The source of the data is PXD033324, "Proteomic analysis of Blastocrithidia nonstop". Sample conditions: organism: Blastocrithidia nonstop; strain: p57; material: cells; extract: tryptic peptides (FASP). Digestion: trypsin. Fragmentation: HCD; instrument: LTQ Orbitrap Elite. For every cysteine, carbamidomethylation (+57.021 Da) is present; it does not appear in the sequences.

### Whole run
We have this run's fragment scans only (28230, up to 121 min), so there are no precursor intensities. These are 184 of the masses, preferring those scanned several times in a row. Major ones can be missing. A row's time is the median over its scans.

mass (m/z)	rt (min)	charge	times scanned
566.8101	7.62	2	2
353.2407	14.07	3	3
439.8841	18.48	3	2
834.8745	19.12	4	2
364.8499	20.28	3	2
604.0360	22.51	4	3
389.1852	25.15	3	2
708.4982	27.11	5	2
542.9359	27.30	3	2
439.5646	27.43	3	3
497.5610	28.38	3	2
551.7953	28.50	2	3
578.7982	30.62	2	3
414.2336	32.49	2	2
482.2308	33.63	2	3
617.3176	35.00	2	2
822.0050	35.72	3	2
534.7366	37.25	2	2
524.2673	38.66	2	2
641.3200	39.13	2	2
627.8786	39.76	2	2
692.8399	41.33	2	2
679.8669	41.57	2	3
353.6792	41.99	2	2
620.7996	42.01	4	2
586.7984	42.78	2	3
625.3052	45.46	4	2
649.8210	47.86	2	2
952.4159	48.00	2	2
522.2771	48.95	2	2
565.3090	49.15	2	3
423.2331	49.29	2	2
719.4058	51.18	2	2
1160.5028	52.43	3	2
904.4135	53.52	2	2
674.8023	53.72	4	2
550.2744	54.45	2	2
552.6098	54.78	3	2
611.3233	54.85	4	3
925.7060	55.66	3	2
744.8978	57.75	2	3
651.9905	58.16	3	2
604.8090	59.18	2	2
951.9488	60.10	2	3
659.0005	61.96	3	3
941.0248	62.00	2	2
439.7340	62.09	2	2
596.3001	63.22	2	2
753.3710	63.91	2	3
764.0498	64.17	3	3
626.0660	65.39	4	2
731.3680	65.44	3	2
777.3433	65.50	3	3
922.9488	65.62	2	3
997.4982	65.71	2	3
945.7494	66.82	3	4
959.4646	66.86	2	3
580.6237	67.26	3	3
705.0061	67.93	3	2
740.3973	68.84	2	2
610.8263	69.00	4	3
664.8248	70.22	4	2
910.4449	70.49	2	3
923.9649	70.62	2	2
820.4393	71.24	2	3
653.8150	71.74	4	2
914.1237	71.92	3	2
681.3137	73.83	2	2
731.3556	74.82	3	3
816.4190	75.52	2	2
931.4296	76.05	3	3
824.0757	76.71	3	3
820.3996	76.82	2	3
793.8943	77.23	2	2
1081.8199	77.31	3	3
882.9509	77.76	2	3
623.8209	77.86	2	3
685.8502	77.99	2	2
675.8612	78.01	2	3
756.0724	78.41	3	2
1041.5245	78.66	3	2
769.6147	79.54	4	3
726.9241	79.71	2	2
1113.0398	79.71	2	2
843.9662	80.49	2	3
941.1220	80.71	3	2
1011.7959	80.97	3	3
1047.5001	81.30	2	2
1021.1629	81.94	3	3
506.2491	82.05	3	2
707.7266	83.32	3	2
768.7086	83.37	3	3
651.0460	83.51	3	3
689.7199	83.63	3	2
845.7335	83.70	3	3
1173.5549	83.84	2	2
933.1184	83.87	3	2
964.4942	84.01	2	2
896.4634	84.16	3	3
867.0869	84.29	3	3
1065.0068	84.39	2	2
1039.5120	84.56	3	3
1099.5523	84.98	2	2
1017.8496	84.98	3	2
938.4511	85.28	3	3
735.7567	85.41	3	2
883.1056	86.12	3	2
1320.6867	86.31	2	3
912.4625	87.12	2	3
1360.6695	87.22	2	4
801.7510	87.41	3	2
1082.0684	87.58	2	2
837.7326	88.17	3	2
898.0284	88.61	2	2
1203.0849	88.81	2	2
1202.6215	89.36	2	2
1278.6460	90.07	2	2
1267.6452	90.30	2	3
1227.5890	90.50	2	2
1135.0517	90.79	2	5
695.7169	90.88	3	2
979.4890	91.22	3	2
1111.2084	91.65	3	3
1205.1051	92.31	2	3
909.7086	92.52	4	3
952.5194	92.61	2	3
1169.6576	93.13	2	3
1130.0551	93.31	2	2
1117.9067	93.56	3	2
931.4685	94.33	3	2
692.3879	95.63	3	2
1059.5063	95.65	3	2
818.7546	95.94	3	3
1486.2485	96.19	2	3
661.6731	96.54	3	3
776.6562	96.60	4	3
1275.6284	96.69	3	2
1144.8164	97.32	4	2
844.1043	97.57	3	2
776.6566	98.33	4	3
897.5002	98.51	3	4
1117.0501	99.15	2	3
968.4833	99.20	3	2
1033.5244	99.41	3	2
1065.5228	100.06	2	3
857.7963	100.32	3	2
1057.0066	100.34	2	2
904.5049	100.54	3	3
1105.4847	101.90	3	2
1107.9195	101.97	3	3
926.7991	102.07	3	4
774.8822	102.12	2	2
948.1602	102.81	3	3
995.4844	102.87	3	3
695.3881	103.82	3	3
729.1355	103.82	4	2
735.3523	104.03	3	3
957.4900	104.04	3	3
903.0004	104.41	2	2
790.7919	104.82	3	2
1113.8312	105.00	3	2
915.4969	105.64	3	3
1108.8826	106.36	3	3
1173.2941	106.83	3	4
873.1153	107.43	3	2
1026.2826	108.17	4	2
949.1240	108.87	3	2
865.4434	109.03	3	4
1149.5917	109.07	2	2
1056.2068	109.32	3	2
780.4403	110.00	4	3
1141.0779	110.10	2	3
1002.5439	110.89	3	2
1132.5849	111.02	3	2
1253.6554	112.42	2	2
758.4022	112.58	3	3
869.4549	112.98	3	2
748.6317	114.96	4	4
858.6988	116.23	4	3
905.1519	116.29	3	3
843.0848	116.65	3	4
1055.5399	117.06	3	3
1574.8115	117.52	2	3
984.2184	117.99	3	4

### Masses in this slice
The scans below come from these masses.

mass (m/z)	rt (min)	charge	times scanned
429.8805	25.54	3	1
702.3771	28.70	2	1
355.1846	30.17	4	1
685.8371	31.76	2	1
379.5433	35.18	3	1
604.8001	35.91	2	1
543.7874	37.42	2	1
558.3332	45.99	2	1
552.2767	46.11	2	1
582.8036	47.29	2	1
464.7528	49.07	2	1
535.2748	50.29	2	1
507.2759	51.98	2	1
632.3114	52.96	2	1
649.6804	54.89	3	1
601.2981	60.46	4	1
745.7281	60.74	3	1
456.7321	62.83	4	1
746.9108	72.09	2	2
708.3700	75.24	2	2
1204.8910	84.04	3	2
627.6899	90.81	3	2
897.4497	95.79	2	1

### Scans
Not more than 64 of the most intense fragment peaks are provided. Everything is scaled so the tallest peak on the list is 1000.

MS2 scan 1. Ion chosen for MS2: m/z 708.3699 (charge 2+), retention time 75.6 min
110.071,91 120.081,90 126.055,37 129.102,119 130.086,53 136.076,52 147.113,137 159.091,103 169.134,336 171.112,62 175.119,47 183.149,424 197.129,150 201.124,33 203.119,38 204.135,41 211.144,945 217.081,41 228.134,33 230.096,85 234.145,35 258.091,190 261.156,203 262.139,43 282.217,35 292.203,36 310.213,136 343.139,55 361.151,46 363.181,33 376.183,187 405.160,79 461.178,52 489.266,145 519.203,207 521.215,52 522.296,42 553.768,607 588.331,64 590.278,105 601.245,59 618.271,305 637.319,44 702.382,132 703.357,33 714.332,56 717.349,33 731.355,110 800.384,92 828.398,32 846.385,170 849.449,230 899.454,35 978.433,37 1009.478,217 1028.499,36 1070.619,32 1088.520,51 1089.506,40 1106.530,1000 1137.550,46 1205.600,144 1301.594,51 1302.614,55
Putative peptide: LPVPCFNVIN(+0.98)GGK, probability 98%
Fragment ions: 120.081 (immonium F), 129.102 (y(1)-H2O), 130.086 (y(1)-NH3), 147.113 (y(1)), 169.134 (int(PV-CO)), 183.149 (a(2)), 197.129 (int(PV)), 204.135 (y(2)), 211.144 (b(2)), 230.096 (int(PC-CO)), 258.091 (int(PC)), 261.156 (y(3)), 282.217 (a(3)), 292.203 (b(3)-H2O), 310.213 (b(3)), 376.183 (y(4)), 405.160 (int(PCF)), 489.266 (y(5)), 519.203 (int(PCFN)), 521.215 (int(CFNV)), 553.768 (y(10)++), 588.331 (y(6)), 618.271 (int(PCFNV)), 702.382 (y(7)), 731.355 (int(PCFNVI)), 849.449 (y(8)), 1009.478 (y(9)), 1089.506 (y(10)-NH3), 1106.530 (y(10)), 1205.600 (y(11))

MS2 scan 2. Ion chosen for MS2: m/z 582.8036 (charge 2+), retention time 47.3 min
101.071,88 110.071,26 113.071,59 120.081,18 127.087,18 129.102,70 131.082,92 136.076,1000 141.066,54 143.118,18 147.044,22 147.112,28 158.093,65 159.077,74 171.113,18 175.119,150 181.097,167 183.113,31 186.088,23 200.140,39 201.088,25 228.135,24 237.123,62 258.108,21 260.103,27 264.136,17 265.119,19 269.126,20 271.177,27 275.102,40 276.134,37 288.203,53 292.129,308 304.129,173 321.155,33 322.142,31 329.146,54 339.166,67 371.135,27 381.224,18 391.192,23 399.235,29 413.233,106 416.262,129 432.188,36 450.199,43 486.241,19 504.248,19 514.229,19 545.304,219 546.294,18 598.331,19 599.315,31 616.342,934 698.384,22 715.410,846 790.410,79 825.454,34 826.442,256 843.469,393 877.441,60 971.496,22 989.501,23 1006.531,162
Putative peptide: GTYQVAEQIR, probability 99%
Fragment ions: 101.071 (immonium Q), 131.082 (a(2)), 136.076 (immonium Y), 141.066 (b(2)-H2O), 143.118 (int(VA-CO)), 158.093 (y(1)-NH3), 159.077 (b(2)), 171.113 (int(VA)), 175.119 (y(1)), 200.140 (int(QV-CO)), 201.088 (int(AE)), 228.135 (int(QV)), 237.123 (int(TY-CO)), 258.108 (int(EQ)), 264.136 (int(YQ-CO)), 265.119 (int(TY)), 271.177 (y(2)-NH3), 288.203 (y(2)), 292.129 (int(YQ)), 304.129 (b(3)-H2O), 322.142 (b(3)), 329.146 (int(AEQ)), 399.235 (y(3)-NH3), 413.233 (y(7)-H2O++), 416.262 (y(3)), 432.188 (b(4)-H2O), 450.199 (b(4)), 545.304 (y(4)), 598.331 (y(5)-H2O), 599.315 (y(5)-NH3), 616.342 (y(5)), 698.384 (y(6)-NH3), 715.410 (y(6)), 825.454 (y(7)-H2O), 826.442 (y(7)-NH3), 843.469 (y(7)), 989.501 (y(8)-NH3), 1006.531 (y(8))

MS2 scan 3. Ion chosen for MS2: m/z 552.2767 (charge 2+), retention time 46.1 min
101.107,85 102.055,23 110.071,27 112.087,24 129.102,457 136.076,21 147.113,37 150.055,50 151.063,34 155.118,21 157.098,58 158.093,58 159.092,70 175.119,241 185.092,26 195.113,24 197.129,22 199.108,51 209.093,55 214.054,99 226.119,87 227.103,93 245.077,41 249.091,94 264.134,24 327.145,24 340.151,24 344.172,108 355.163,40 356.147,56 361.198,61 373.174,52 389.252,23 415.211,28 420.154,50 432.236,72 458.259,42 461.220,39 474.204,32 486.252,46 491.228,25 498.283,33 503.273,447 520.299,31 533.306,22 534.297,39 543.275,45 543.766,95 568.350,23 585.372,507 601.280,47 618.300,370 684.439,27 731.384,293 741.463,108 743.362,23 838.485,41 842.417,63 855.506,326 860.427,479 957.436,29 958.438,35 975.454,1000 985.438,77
Putative peptide: KDELDAAWR, probability 99%
Fragment ions: 101.107 (a(1)), 102.055 (immonium E), 112.087 (immonium R-NH3), 158.093 (y(1)-NH3), 159.092 (immonium W), 175.119 (y(1)), 226.119 (b(2)-H2O), 227.103 (b(2)-NH3), 245.077 (int(DE)), 344.172 (y(2)-NH3), 355.163 (b(3)-H2O), 356.147 (b(3)-NH3), 361.198 (y(2)), 373.174 (b(3)), 415.211 (y(3)-NH3), 432.236 (y(3)), 458.259 (a(4)), 486.252 (b(4)), 503.273 (y(4)), 543.275 (p-H2O++), 543.766 (p-NH3++), 601.280 (b(5)), 618.300 (y(5)), 731.384 (y(6)), 743.362 (b(7)), 842.417 (y(7)-H2O), 860.427 (y(7)), 957.436 (y(8)-H2O), 958.438 (y(8)-H2O M+1), 975.454 (y(8))

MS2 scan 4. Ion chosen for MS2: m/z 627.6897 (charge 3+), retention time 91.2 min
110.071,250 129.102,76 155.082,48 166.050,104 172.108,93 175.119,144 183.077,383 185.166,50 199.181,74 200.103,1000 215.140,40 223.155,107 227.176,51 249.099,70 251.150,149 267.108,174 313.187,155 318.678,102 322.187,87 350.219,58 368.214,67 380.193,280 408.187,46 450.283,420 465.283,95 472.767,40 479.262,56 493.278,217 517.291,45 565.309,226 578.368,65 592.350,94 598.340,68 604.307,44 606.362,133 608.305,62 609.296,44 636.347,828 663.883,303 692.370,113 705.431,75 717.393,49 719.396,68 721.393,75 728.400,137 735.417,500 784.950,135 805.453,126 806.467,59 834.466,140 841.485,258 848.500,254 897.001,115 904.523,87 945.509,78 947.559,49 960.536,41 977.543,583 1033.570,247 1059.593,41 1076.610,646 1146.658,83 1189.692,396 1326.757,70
Putative peptide: AQLLEHLVELVADKFR, probability 99%
Fragment ions: 110.071 (immonium H), 172.108 (a(2)), 175.119 (y(1)), 183.077 (b(2)-NH3), 199.181 (int(LL-CO)), 200.103 (b(2)), 223.155 (int(HL-CO)), 227.176 (int(LL)), 249.099 (int(EH-H2O)), 251.150 (int(HL)), 267.108 (int(EH)), 313.187 (b(3)), 318.678 (y(5)++), 322.187 (y(2)), 350.219 (int(HLV)), 368.214 (y(6)++), 380.193 (int(LEH)), 450.283 (y(3)), 479.262 (int(EHLV)), 493.278 (int(LLEH)), 517.291 (b(9)++), 565.309 (y(4)), 636.347 (y(5)), 663.883 (y(11)++), 692.370 (b(6)), 719.396 (y(12)-H2O++), 728.400 (y(12)++), 735.417 (y(6)), 784.950 (y(13)++), 805.453 (b(7)), 841.485 (y(14)++), 848.500 (y(7)), 897.001 (y(15)-NH3++), 904.523 (b(8)), 977.543 (y(8)), 1033.570 (b(9)), 1059.593 (y(9)-NH3), 1076.610 (y(9)), 1146.658 (b(10)), 1189.692 (y(10)), 1326.757 (y(11))

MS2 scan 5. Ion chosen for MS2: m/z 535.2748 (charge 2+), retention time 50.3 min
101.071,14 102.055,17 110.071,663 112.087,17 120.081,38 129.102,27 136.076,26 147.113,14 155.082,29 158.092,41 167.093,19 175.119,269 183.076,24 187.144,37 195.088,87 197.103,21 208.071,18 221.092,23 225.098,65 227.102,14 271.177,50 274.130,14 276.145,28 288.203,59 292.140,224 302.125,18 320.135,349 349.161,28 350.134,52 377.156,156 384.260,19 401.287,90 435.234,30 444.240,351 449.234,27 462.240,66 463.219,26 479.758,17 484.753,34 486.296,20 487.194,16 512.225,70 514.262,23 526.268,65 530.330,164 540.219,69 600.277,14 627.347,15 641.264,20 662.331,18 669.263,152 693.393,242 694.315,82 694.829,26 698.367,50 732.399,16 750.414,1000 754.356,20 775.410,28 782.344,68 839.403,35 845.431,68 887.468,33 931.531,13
Putative peptide: (-17.03)-QAHGYEIIR, probability 99%
Fragment ions: 101.071 (immonium Q), 102.055 (immonium E), 110.071 (immonium H), 112.087 (immonium R-NH3), 136.076 (immonium Y), 155.082 (a(2)), 158.092 (y(1)-NH3), 167.093 (int(HG-CO)), 175.119 (y(1)), 183.076 (b(2)), 195.088 (int(HG)), 221.092 (int(GY)), 271.177 (y(2)-NH3), 288.203 (y(2)), 292.140 (a(3)), 302.125 (b(3)-H2O), 320.135 (b(3)), 349.161 (a(4)), 350.134 (int(GYE)), 377.156 (b(4)), 384.260 (y(3)-NH3), 401.287 (y(3)), 435.234 (y(7)-H2O++), 444.240 (y(7)++), 463.219 (int(GYEI)), 479.758 (y(8)++), 487.194 (int(HGYE)), 512.225 (a(5)), 526.268 (p-H2O++), 530.330 (y(4)), 540.219 (b(5)), 641.264 (a(6)), 669.263 (b(6)), 693.393 (y(5)), 732.399 (y(6)-H2O), 750.414 (y(6)), 754.356 (a(7)), 782.344 (b(7)), 887.468 (y(7))

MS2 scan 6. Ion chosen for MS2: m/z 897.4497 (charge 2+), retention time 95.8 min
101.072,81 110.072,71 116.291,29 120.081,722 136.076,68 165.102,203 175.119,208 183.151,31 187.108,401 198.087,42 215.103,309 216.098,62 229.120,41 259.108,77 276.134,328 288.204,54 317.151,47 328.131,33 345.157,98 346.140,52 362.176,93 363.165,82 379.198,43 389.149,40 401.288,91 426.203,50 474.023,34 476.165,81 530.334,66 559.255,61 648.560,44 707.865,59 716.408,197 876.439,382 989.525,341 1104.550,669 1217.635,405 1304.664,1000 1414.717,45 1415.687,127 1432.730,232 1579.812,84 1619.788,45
Putative peptide: DVFQSLDLCWQ(+0.98)LLR, probability 99%
Fragment ions: 101.072 (immonium Q), 120.081 (immonium F), 175.119 (y(1)), 187.108 (a(2)), 198.087 (int(QS-H2O)), 215.103 (b(2)), 216.098 (int(QS)), 229.120 (int(LD)), 276.134 (int(FQ)), 288.204 (y(2)), 345.157 (int(FQS-H2O)), 362.176 (b(3)), 363.165 (int(FQS)), 389.149 (int(DLC)), 401.288 (y(3)), 530.334 (y(4)), 559.255 (b(5)-H2O), 707.865 (y(11)-H2O++), 716.408 (y(5)), 876.439 (y(6)), 989.525 (y(7)), 1104.550 (y(8)), 1217.635 (y(9)), 1304.664 (y(10)), 1414.717 (y(11)-H2O), 1415.687 (y(11)-NH3), 1432.730 (y(11)), 1579.812 (y(12)), 1619.788 (b(13))

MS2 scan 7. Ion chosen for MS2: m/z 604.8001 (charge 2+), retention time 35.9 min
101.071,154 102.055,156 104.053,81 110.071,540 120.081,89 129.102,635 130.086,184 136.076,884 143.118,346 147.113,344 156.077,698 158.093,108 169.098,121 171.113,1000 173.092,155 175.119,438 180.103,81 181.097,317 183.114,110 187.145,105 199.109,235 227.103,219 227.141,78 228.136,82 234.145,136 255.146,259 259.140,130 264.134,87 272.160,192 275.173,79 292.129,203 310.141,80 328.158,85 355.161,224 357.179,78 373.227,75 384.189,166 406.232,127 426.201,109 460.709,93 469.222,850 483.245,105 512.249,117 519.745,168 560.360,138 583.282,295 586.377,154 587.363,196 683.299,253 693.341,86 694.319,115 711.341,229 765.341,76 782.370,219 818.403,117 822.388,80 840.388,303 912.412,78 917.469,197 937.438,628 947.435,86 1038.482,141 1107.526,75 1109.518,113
Putative peptide: VATPEQAQEVH, probability 99%
Fragment ions: 101.071 (immonium Q), 102.055 (immonium E), 110.071 (immonium H), 143.118 (a(2)), 156.077 (y(1)), 171.113 (b(2)), 173.092 (int(AT)), 181.097 (int(TP-H2O)), 199.109 (int(TP)), 227.103 (int(PE)), 255.146 (y(2)), 272.160 (b(3)), 355.161 (int(PEQ)), 357.179 (int(QEV)), 384.189 (y(3)), 426.201 (int(PEQA)), 460.709 (y(8)-NH3++), 469.222 (y(8)++), 512.249 (y(4)), 519.745 (y(9)++), 583.282 (y(5)), 683.299 (int(PEQAQE)), 693.341 (y(6)-H2O), 694.319 (y(6)-NH3), 711.341 (y(6)), 840.388 (y(7)), 937.438 (y(8)), 1038.482 (y(9)), 1109.518 (y(10))

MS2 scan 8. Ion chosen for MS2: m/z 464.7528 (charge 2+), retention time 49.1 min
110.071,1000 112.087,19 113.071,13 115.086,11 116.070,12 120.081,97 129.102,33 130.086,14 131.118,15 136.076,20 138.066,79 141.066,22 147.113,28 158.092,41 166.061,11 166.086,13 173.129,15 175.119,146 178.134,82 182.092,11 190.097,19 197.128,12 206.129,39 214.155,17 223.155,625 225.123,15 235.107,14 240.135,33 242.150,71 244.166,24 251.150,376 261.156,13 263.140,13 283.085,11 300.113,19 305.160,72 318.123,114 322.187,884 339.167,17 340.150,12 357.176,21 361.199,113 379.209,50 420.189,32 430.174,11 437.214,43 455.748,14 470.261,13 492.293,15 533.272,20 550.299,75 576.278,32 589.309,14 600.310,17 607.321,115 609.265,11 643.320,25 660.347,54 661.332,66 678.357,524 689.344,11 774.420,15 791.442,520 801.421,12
Putative peptide: HLQLDFR, probability 99%
Fragment ions: 110.071 (immonium H), 112.087 (immonium R-NH3), 120.081 (immonium F), 158.092 (y(1)-NH3), 175.119 (y(1)), 214.155 (int(LQ-CO)), 223.155 (a(2)), 242.150 (int(LQ)), 251.150 (b(2)), 305.160 (y(2)-NH3), 322.187 (y(2)), 357.176 (int(QLD)), 361.199 (b(3)-H2O), 379.209 (b(3)), 420.189 (y(3)-NH3), 437.214 (y(3)), 455.748 (p-H2O++), 470.261 (int(LQLD)), 492.293 (b(4)), 533.272 (y(4)-NH3), 550.299 (y(4)), 589.309 (b(5)-H2O), 607.321 (b(5)), 660.347 (y(5)-H2O), 661.332 (y(5)-NH3), 678.357 (y(5)), 774.420 (y(6)-NH3), 791.442 (y(6))

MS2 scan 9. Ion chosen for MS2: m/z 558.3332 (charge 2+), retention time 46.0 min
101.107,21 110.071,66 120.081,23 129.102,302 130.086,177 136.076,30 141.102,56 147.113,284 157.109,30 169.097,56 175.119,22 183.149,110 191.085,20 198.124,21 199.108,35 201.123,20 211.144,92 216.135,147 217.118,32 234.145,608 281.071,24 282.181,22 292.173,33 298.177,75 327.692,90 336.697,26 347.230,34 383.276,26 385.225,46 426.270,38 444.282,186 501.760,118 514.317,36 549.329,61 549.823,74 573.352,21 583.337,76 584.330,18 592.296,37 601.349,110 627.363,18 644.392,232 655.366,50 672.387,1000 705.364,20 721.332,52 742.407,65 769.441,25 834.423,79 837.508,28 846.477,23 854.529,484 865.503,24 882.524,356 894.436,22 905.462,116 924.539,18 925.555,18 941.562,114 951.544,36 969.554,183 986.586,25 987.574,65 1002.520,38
Putative peptide: RILMSAPLSK, probability 99%
Fragment ions: 101.107 (immonium K), 129.102 (y(1)-H2O), 130.086 (y(1)-NH3), 141.102 (int(AP-CO)), 147.113 (y(1)), 169.097 (int(AP)), 183.149 (int(PL-CO)), 201.123 (int(LS)), 211.144 (int(PL)), 216.135 (y(2)-H2O), 217.118 (y(2)-NH3), 234.145 (y(2)), 282.181 (int(APL)), 292.173 (b(5)-H2O++), 298.177 (int(PLS)), 327.692 (b(6)-H2O++), 336.697 (b(6)++), 347.230 (y(3)), 383.276 (b(3)), 385.225 (b(7)++), 426.270 (y(4)-H2O), 444.282 (y(4)), 514.317 (b(4)), 549.329 (p-H2O++), 549.823 (p-NH3++), 573.352 (a(5)), 583.337 (b(5)-H2O), 601.349 (b(5)), 644.392 (a(6)), 655.366 (b(6)-NH3), 672.387 (b(6)), 769.441 (b(7)), 846.477 (y(8)), 854.529 (a(8)), 865.503 (b(8)-NH3), 882.524 (b(8)), 941.562 (a(9)), 951.544 (b(9)-H2O), 969.554 (b(9))

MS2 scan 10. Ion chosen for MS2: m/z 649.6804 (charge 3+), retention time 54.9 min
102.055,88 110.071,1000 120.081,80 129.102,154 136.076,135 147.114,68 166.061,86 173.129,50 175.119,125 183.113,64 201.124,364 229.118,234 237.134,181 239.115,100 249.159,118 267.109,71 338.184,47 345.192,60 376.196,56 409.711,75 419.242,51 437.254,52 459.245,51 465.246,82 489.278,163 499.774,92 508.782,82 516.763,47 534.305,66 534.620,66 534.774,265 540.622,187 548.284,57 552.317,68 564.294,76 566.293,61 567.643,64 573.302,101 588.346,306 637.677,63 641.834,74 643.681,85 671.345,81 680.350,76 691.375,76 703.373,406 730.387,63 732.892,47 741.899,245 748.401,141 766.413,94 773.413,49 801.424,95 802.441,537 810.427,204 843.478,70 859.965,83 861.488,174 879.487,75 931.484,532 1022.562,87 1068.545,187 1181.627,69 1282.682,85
Putative peptide: EVVHTVTLHEVDVINSR, probability 99%
Fragment ions: 102.055 (a(1)), 110.071 (immonium H), 175.119 (y(1)), 201.124 (a(2)), 229.118 (b(2)), 237.134 (int(VH)), 239.115 (int(HT)), 267.109 (int(HE)), 338.184 (int(VHT)), 376.196 (y(3)), 437.254 (a(4)), 465.246 (b(4)), 489.278 (y(4)), 499.774 (b(9)-H2O++), 508.782 (b(9)++), 534.774 (y(9)++), 540.622 (y(14)+++), 548.284 (b(5)-H2O), 564.294 (b(10)-H2O++), 566.293 (b(5)), 573.302 (b(10)++), 588.346 (y(5)), 643.681 (p-H2O+++), 671.345 (b(12)-H2O++), 680.350 (b(12)++), 691.375 (y(12)++), 703.373 (y(6)), 732.892 (y(13)-H2O++), 741.899 (y(13)++), 748.401 (b(7)-H2O), 766.413 (b(7)), 801.424 (y(14)-H2O++), 802.441 (y(7)), 810.427 (y(14)++), 859.965 (y(15)++), 861.488 (b(8)-H2O), 879.487 (b(8)), 931.484 (y(8)), 1068.545 (y(9)), 1181.627 (y(10)), 1282.682 (y(11))

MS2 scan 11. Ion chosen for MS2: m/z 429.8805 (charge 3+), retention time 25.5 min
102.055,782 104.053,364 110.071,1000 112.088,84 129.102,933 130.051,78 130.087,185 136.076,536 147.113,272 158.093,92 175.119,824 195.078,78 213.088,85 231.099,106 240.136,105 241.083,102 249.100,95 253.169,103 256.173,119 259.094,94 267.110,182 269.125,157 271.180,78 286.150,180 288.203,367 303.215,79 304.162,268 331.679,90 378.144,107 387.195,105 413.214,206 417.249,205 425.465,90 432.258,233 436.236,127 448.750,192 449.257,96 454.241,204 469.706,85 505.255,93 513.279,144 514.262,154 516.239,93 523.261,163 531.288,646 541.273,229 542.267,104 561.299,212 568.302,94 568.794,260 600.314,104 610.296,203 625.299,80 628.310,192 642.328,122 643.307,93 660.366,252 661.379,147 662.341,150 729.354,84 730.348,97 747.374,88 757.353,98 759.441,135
Putative peptide: ERPASSENEIR, probability 99%
Fragment ions: 102.055 (a(1)), 112.088 (immonium R-NH3), 158.093 (y(1)-NH3), 175.119 (y(1)), 269.125 (b(2)-NH3), 271.180 (y(2)-NH3), 286.150 (b(2)), 288.203 (y(2)), 417.249 (y(3)), 436.236 (b(4)-H2O), 454.241 (b(4)), 513.279 (y(4)-H2O), 514.262 (y(4)-NH3), 523.261 (b(5)-H2O), 531.288 (y(4)), 541.273 (b(5)), 600.314 (a(6)), 610.296 (b(6)-H2O), 628.310 (b(6)), 642.328 (y(5)-H2O), 643.307 (y(5)-NH3), 729.354 (y(6)-H2O), 730.348 (y(6)-NH3), 747.374 (y(6)), 757.353 (b(7))

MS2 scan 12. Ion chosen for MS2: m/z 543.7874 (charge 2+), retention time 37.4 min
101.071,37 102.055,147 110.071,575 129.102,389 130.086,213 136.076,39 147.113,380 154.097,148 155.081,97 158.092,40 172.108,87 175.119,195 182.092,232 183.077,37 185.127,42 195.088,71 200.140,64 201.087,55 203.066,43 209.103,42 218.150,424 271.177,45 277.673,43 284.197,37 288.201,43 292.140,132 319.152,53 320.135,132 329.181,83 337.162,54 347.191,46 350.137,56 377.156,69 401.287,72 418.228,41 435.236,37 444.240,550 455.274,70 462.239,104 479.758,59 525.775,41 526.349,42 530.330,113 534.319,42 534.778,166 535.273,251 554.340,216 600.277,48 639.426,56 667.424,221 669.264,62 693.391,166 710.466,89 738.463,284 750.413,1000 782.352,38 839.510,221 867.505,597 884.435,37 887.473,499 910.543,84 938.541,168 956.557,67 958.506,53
Relative to scan 5, the neutral mass is about 17.03 Da heavier. The peaks in common include scan 5's y(2), y(3), y(4), y(5), y(6), y(7), y(7)++ and y(8)++. Shifted by that mass: that scan's b(3) to 337.162.
Putative peptide: QAHGYEIIR, probability 99%
Fragment ions: 101.071 (a(1)), 102.055 (immonium E), 110.071 (immonium H), 136.076 (immonium Y), 158.092 (y(1)-NH3), 172.108 (a(2)), 175.119 (y(1)), 182.092 (b(2)-H2O), 183.077 (b(2)-NH3), 195.088 (int(HG)), 209.103 (int(AH)), 271.177 (y(2)-NH3), 288.201 (y(2)), 319.152 (b(3)-H2O), 320.135 (b(3)-NH3), 337.162 (b(3)), 350.137 (int(GYE)), 377.156 (b(4)-NH3), 401.287 (y(3)), 435.236 (y(7)-H2O++), 444.240 (y(7)++), 479.758 (y(8)++), 530.330 (y(4)), 534.778 (p-H2O++), 535.273 (p-NH3++), 669.264 (b(6)-NH3), 693.391 (y(5)), 750.413 (y(6)), 782.352 (b(7)-NH3), 887.473 (y(7)), 958.506 (y(8))

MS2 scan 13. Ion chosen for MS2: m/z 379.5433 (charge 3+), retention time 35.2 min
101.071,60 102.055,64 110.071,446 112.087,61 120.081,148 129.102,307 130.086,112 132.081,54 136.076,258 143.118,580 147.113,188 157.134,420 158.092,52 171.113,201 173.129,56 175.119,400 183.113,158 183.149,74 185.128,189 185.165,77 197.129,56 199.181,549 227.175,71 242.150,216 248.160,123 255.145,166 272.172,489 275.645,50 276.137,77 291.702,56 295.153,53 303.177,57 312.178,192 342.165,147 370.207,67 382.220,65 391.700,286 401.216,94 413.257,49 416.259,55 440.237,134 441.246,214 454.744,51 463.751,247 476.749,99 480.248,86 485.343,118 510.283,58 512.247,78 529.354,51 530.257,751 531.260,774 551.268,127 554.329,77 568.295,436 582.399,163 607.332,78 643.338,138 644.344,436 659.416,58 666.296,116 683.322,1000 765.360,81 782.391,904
Putative peptide: LAGIVDQQHR, probability 99%
Fragment ions: 101.071 (immonium Q), 110.071 (immonium H), 112.087 (immonium R-NH3), 143.118 (int(GI-CO)), 157.134 (a(2)), 158.092 (y(1)-NH3), 171.113 (int(GI)), 175.119 (y(1)), 185.128 (b(2)), 242.150 (b(3)), 276.137 (y(4)-NH3++), 295.153 (y(2)-NH3), 312.178 (y(2)), 342.165 (y(5)++), 391.700 (y(6)++), 440.237 (y(3)), 476.749 (y(8)++), 551.268 (y(4)-NH3), 568.295 (y(4)), 666.296 (y(5)-NH3), 683.322 (y(5)), 765.360 (y(6)-NH3), 782.391 (y(6))

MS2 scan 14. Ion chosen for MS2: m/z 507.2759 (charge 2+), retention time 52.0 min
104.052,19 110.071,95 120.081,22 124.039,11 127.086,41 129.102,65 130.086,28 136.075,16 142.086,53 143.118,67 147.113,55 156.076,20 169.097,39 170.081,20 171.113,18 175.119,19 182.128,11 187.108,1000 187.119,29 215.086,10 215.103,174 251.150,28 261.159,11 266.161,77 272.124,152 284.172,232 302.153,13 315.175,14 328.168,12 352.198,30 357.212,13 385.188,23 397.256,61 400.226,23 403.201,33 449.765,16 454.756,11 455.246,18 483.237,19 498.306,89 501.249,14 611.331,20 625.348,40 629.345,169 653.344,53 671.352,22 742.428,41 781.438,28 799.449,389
Putative peptide: DVGLMTIHK, probability 99%
Fragment ions: 104.052 (immonium M), 110.071 (immonium H), 129.102 (y(1)-H2O), 130.086 (y(1)-NH3), 143.118 (int(GL-CO)), 147.113 (y(1)), 171.113 (int(GL)), 187.108 (a(2)), 215.103 (b(2)), 251.150 (int(IH)), 266.161 (y(2)-H2O), 272.124 (b(3)), 284.172 (y(2)), 302.153 (int(GLM)), 315.175 (y(5)++), 352.198 (int(TIH)), 397.256 (y(3)), 400.226 (y(7)++), 403.201 (int(GLMT)), 449.765 (y(8)++), 483.237 (int(MTIH)), 498.306 (y(4)), 611.331 (y(5)-H2O), 629.345 (y(5)), 742.428 (y(6)), 781.438 (y(7)-H2O), 799.449 (y(7))

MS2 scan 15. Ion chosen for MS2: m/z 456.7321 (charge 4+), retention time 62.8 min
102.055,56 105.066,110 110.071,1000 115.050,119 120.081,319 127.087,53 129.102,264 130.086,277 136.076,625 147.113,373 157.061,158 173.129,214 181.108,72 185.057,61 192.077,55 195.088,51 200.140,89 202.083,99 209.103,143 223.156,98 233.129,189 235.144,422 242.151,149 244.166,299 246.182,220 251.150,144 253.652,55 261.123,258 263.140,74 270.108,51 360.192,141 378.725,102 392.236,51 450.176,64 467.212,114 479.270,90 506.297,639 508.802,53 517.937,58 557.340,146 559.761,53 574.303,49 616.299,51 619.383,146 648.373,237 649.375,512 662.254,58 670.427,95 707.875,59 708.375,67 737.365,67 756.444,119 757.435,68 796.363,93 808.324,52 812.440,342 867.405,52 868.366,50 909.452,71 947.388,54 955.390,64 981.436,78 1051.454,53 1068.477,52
Putative peptide: SNAHGPDEFLHIPYVK, probability 99%
Fragment ions: 102.055 (immonium E), 110.071 (immonium H), 120.081 (immonium F), 129.102 (y(1)-H2O), 130.086 (y(1)-NH3), 136.076 (immonium Y), 147.113 (y(1)), 181.108 (int(AH-CO)), 185.057 (b(2)-NH3), 195.088 (int(HG)), 202.083 (b(2)), 209.103 (int(AH)), 223.156 (int(LH-CO)), 233.129 (int(PY-CO)), 235.144 (int(YV-CO)), 246.182 (y(2)), 251.150 (int(LH)), 253.652 (y(4)++), 261.123 (int(PY)), 263.140 (int(YV)), 270.108 (int(GPD)), 360.192 (int(PYV)), 378.725 (y(6)++), 450.176 (b(5)-NH3), 506.297 (y(4)), 508.802 (y(8)++), 517.937 (y(13)+++), 619.383 (y(5)), 662.254 (b(7)-NH3), 707.875 (y(12)++), 708.375 (y(12)++ M+1), 756.444 (y(6)), 808.324 (b(8)), 955.390 (b(9)), 1051.454 (b(10)-NH3), 1068.477 (b(10))

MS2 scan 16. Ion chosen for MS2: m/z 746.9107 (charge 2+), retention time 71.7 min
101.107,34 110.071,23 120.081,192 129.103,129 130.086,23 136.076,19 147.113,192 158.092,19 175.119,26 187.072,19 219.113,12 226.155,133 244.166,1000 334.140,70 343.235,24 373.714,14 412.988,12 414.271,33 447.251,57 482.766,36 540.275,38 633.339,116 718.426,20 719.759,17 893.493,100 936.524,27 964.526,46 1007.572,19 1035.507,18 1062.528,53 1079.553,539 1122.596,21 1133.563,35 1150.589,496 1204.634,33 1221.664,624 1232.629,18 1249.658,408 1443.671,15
Putative peptide: RVTFELFADAVPK, probability 99%
Fragment ions: 101.107 (immonium K), 120.081 (immonium F), 129.103 (y(1)-H2O), 130.086 (y(1)-NH3), 147.113 (y(1)), 187.072 (int(AD)), 219.113 (int(FA)), 226.155 (y(2)-H2O), 244.166 (y(2)), 334.140 (int(FAD)), 343.235 (y(3)), 373.714 (b(6)++), 414.271 (y(4)), 447.251 (b(7)++), 482.766 (b(8)++), 540.275 (b(9)++), 633.339 (b(5)), 893.493 (b(7)), 964.526 (b(8)), 1062.528 (b(9)-NH3), 1079.553 (b(9)), 1122.596 (a(10)), 1133.563 (b(10)-NH3), 1150.589 (b(10)), 1221.664 (a(11)), 1232.629 (b(11)-NH3), 1249.658 (b(11))

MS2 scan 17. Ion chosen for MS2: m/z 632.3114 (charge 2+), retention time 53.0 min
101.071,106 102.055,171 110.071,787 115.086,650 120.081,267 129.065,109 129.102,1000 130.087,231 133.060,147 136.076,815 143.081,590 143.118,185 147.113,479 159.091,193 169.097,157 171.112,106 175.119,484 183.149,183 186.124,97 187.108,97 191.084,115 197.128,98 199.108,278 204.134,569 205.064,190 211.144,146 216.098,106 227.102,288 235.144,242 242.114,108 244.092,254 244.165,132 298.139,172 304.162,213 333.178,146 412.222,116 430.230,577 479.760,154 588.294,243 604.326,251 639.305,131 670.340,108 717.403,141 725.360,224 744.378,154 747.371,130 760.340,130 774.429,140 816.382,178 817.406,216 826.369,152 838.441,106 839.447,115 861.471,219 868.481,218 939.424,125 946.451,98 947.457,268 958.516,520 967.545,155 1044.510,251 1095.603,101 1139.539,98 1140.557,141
Putative peptide: unknown

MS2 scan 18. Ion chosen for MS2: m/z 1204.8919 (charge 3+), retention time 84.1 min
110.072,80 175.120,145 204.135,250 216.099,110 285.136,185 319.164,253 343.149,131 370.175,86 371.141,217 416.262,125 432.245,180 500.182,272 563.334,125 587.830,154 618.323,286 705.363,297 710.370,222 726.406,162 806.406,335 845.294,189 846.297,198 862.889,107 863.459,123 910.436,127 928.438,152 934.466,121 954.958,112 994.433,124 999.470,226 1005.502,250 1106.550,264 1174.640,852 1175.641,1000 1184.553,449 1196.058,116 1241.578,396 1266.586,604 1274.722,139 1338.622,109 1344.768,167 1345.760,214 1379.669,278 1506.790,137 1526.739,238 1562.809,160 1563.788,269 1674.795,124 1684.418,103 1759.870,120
Putative peptide: HFGPGTLSMANAGPNTNGSQFFICTAPTDWLDGK picked at isotope +3, probability 85%
Fragment ions: 110.072 (immonium H), 204.135 (y(2)), 285.136 (b(2)), 319.164 (y(3)), 370.175 (int(GPNT)), 432.245 (y(4)), 618.323 (y(5)), 710.370 (b(7)), 862.889 (b(18)++), 910.436 (b(9)-H2O), 928.438 (b(9)), 999.470 (b(10)), 1184.553 (b(12)), 1241.578 (b(13)), 1338.622 (b(14))

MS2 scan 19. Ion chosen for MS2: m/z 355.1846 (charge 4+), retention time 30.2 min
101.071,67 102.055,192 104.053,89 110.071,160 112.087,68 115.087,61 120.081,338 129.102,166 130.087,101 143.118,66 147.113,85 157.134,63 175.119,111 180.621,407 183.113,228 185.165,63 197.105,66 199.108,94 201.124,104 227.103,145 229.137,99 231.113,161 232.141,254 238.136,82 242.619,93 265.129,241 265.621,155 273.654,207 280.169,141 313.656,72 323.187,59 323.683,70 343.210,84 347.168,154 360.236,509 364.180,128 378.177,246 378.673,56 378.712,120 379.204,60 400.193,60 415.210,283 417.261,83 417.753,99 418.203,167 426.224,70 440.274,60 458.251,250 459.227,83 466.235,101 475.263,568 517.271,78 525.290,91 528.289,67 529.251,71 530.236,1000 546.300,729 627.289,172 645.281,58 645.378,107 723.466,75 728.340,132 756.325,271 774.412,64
Putative peptide: QFRDPEVADGRK, probability 99%
Fragment ions: 101.071 (a(1)), 102.055 (immonium E), 112.087 (immonium R-NH3), 120.081 (immonium F), 129.102 (y(1)-H2O), 130.087 (y(1)-NH3), 147.113 (y(1)), 180.621 (y(3)++), 199.108 (int(PE-CO)), 227.103 (int(PE)), 238.136 (y(4)++), 265.129 (b(4)-H2O++), 265.621 (b(4)-NH3++), 273.654 (y(5)++), 313.656 (b(5)-H2O++), 323.187 (y(6)++), 343.210 (y(3)-NH3), 360.236 (y(3)), 378.177 (b(6)-H2O++), 378.673 (b(6)-NH3++), 400.193 (int(ADGR)), 415.210 (b(3)-NH3), 475.263 (y(4)), 528.289 (y(5)-H2O), 529.251 (b(4)-H2O), 530.236 (b(4)-NH3), 546.300 (y(5)), 627.289 (b(5)-NH3), 756.325 (b(6)-NH3), 774.412 (y(7))

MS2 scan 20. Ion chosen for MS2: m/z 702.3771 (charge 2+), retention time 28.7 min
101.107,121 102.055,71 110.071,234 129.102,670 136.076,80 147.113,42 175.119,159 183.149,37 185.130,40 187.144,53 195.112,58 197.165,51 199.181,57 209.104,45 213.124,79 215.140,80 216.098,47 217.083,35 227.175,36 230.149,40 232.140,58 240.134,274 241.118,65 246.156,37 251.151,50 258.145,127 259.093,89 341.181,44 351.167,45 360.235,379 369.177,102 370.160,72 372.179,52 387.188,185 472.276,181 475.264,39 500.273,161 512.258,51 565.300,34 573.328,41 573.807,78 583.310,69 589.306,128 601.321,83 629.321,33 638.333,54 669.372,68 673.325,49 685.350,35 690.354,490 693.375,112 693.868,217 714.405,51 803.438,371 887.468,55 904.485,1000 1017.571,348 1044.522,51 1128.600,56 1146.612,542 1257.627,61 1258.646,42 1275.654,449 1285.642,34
Putative peptide: KEEITITNDKGR, probability 99%
Fragment ions: 101.107 (a(1)), 102.055 (immonium E), 175.119 (y(1)), 187.144 (int(IT-CO)), 215.140 (int(IT)), 216.098 (int(TN)), 230.149 (a(2)), 232.140 (y(2)), 240.134 (b(2)-H2O), 241.118 (b(2)-NH3), 258.145 (b(2)), 259.093 (int(EE)), 360.235 (y(3)), 369.177 (b(3)-H2O), 370.160 (b(3)-NH3), 372.179 (int(EEI)), 387.188 (b(3)), 472.276 (a(4)), 475.264 (y(4)), 500.273 (b(4)), 565.300 (y(10)-NH3++), 573.328 (a(5)), 573.807 (y(10)++), 583.310 (b(5)-H2O), 589.306 (y(5)), 601.321 (b(5)), 629.321 (y(11)-H2O++), 638.333 (y(11)++), 673.325 (y(6)-NH3), 690.354 (y(6)), 693.375 (p-H2O++), 693.868 (p-NH3++), 714.405 (b(6)), 803.438 (y(7)), 904.485 (y(8)), 1017.571 (y(9)), 1044.522 (b(9)), 1128.600 (y(10)-H2O), 1146.612 (y(10)), 1275.654 (y(11))

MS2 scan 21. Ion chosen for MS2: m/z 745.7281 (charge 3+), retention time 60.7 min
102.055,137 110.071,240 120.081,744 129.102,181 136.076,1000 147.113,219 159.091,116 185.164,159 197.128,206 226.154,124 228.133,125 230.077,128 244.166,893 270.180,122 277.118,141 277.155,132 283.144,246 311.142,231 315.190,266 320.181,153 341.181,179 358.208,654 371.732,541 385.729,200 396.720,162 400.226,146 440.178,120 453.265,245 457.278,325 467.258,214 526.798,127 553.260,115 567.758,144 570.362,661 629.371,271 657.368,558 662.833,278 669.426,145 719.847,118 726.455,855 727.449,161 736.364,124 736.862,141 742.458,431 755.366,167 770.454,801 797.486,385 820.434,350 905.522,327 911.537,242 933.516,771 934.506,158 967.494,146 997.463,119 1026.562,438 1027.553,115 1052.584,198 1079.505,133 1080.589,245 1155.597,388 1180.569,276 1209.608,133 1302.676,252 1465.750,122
Putative peptide: RKDGTVIYFEDNAGVIVNPK, probability 99%
Fragment ions: 102.055 (immonium E), 120.081 (immonium F), 129.102 (y(1)-H2O), 136.076 (immonium Y), 147.113 (y(1)), 226.154 (y(2)-H2O), 228.133 (int(AGV)), 230.077 (int(DN)), 244.166 (y(2)), 270.180 (int(GVI)), 277.118 (int(FE)), 277.155 (int(IY)), 283.144 (int(YF-CO)), 311.142 (int(YF)), 320.181 (b(6)-H2O++), 341.181 (y(3)-NH3), 358.208 (y(3)), 385.729 (b(7)++), 400.226 (b(3)), 457.278 (y(4)), 467.258 (b(8)++), 570.362 (y(5)), 629.371 (a(6)), 657.368 (b(6)), 662.833 (b(11)++), 669.426 (y(6)), 719.847 (b(12)++), 726.455 (y(7)), 742.458 (a(7)), 755.366 (b(13)++), 770.454 (b(7)), 797.486 (y(8)), 905.522 (a(8)), 911.537 (y(9)), 933.516 (b(8)), 967.494 (y(18)-NH3++), 1026.562 (y(10)), 1052.584 (a(9)), 1080.589 (b(9)), 1155.597 (y(11)), 1209.608 (b(10)), 1302.676 (y(12)), 1465.750 (y(13))

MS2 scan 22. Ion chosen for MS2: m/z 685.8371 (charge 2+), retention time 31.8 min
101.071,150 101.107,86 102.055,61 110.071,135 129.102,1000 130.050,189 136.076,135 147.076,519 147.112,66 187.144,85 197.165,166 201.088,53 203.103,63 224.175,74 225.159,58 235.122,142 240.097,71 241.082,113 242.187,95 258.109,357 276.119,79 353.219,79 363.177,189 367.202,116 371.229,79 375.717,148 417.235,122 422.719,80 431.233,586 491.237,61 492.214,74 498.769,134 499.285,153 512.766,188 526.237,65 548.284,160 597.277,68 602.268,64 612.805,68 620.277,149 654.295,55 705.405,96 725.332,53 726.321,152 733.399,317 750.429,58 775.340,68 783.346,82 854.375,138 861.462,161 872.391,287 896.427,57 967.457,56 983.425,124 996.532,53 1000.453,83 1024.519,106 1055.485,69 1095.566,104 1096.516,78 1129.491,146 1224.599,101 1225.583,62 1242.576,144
Putative peptide: KLEGAPHQYAEQ, probability 99%
Fragment ions: 101.071 (immonium Q), 101.107 (a(1)), 102.055 (immonium E), 110.071 (immonium H), 130.050 (y(1)-NH3), 136.076 (immonium Y), 147.076 (y(1)), 201.088 (int(AE)), 224.175 (b(2)-H2O), 225.159 (b(2)-NH3), 235.122 (int(PH)), 242.187 (b(2)), 258.109 (y(2)-H2O), 276.119 (y(2)), 353.219 (b(3)-H2O), 363.177 (int(PHQ)), 367.202 (b(7)++), 371.229 (b(3)), 422.719 (b(8)-NH3++), 431.233 (b(8)++), 492.214 (y(4)-H2O), 499.285 (b(5)), 512.766 (b(9)++), 548.284 (b(10)++), 597.277 (int(PHQYA)), 612.805 (b(11)++), 705.405 (a(7)), 726.321 (int(PHQYAE)), 733.399 (b(7)), 775.340 (y(6)), 854.375 (y(7)-H2O), 861.462 (b(8)), 872.391 (y(7)), 983.425 (y(9)-NH3), 996.532 (a(9)), 1000.453 (y(9)), 1024.519 (b(9)), 1095.566 (b(10)), 1129.491 (y(10)), 1224.599 (b(11)), 1242.576 (y(11))

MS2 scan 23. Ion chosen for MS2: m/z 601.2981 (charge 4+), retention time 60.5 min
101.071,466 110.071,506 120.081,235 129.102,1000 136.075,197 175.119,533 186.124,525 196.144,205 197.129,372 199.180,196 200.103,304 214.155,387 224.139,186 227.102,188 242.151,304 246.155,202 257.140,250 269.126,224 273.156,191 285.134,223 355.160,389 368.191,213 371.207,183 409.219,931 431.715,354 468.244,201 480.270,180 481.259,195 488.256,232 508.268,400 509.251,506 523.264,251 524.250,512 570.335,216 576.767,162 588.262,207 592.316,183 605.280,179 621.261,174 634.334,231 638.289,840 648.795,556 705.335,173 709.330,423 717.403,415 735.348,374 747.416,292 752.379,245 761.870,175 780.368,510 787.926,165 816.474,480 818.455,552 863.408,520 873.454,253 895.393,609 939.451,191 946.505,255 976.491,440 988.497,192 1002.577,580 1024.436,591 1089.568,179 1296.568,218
Putative peptide: QLFHPEQLISGKEDAANN(+0.98)YAR, probability 75%; QLFHPEQLISGKEDAAN(+0.98)NYAR, probability 25%
Positional isomers that this scan does not fully resolve.
Fragment ions, taking the likeliest candidate: 101.071 (a(1)), 110.071 (immonium H), 120.081 (immonium F), 136.075 (immonium Y), 175.119 (y(1)), 186.124 (int(GK)), 214.155 (a(2)), 224.139 (b(2)-H2O), 227.102 (int(PE)), 242.151 (b(2)), 246.155 (y(2)), 257.140 (int(FH-CO)), 273.156 (int(SGK)), 285.134 (int(FH)), 355.160 (y(6)++), 371.207 (b(3)-H2O), 409.219 (y(3)), 431.715 (b(7)-H2O++), 468.244 (int(PEQL)), 488.256 (b(8)-H2O++), 508.268 (b(4)-H2O), 509.251 (b(4)-NH3), 524.250 (y(4)), 576.767 (y(10)++), 605.280 (y(11)++), 621.261 (y(5)-NH3), 638.289 (y(5)), 648.795 (y(12)++), 705.335 (y(13)++), 709.330 (y(6)), 735.348 (b(6)-NH3), 752.379 (b(6)), 761.870 (y(14)++), 780.368 (y(7)), 863.408 (b(7)-NH3), 895.393 (y(8)), 976.491 (b(8)-NH3), 988.497 (b(18)-H2O++), 1024.436 (y(9)), 1089.568 (b(9)-NH3), 1296.568 (y(12))

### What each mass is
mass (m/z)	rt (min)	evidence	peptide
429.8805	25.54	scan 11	ERPASSENEIR
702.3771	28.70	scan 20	KEEITITNDKGR
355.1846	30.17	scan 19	QFRDPEVADGRK
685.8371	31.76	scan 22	KLEGAPHQYAEQ
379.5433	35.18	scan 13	LAGIVDQQHR
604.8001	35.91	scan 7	VATPEQAQEVH
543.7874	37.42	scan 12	QAHGYEIIR
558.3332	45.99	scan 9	RILMSAPLSK
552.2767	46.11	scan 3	KDELDAAWR
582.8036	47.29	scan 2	GTYQVAEQIR
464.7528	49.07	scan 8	HLQLDFR
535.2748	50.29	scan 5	(-17.03)-QAHGYEIIR
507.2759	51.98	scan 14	DVGLMTIHK
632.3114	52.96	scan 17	unknown
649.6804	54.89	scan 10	EVVHTVTLHEVDVINSR
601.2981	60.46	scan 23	QLFHPEQLISGKEDAANN(+0.98)YAR (site uncertain)
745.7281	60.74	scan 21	RKDGTVIYFEDNAGVIVNPK
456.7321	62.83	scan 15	SNAHGPDEFLHIPYVK
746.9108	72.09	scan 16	RVTFELFADAVPK
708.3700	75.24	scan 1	LPVPCFNVIN(+0.98)GGK
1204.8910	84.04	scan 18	HFGPGTLSMANAGPNTNGSQFFICTAPTDWLDGK picked at isotope +3
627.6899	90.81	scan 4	AQLLEHLVELVADKFR
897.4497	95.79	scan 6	DVFQSLDLCWQ(+0.98)LLR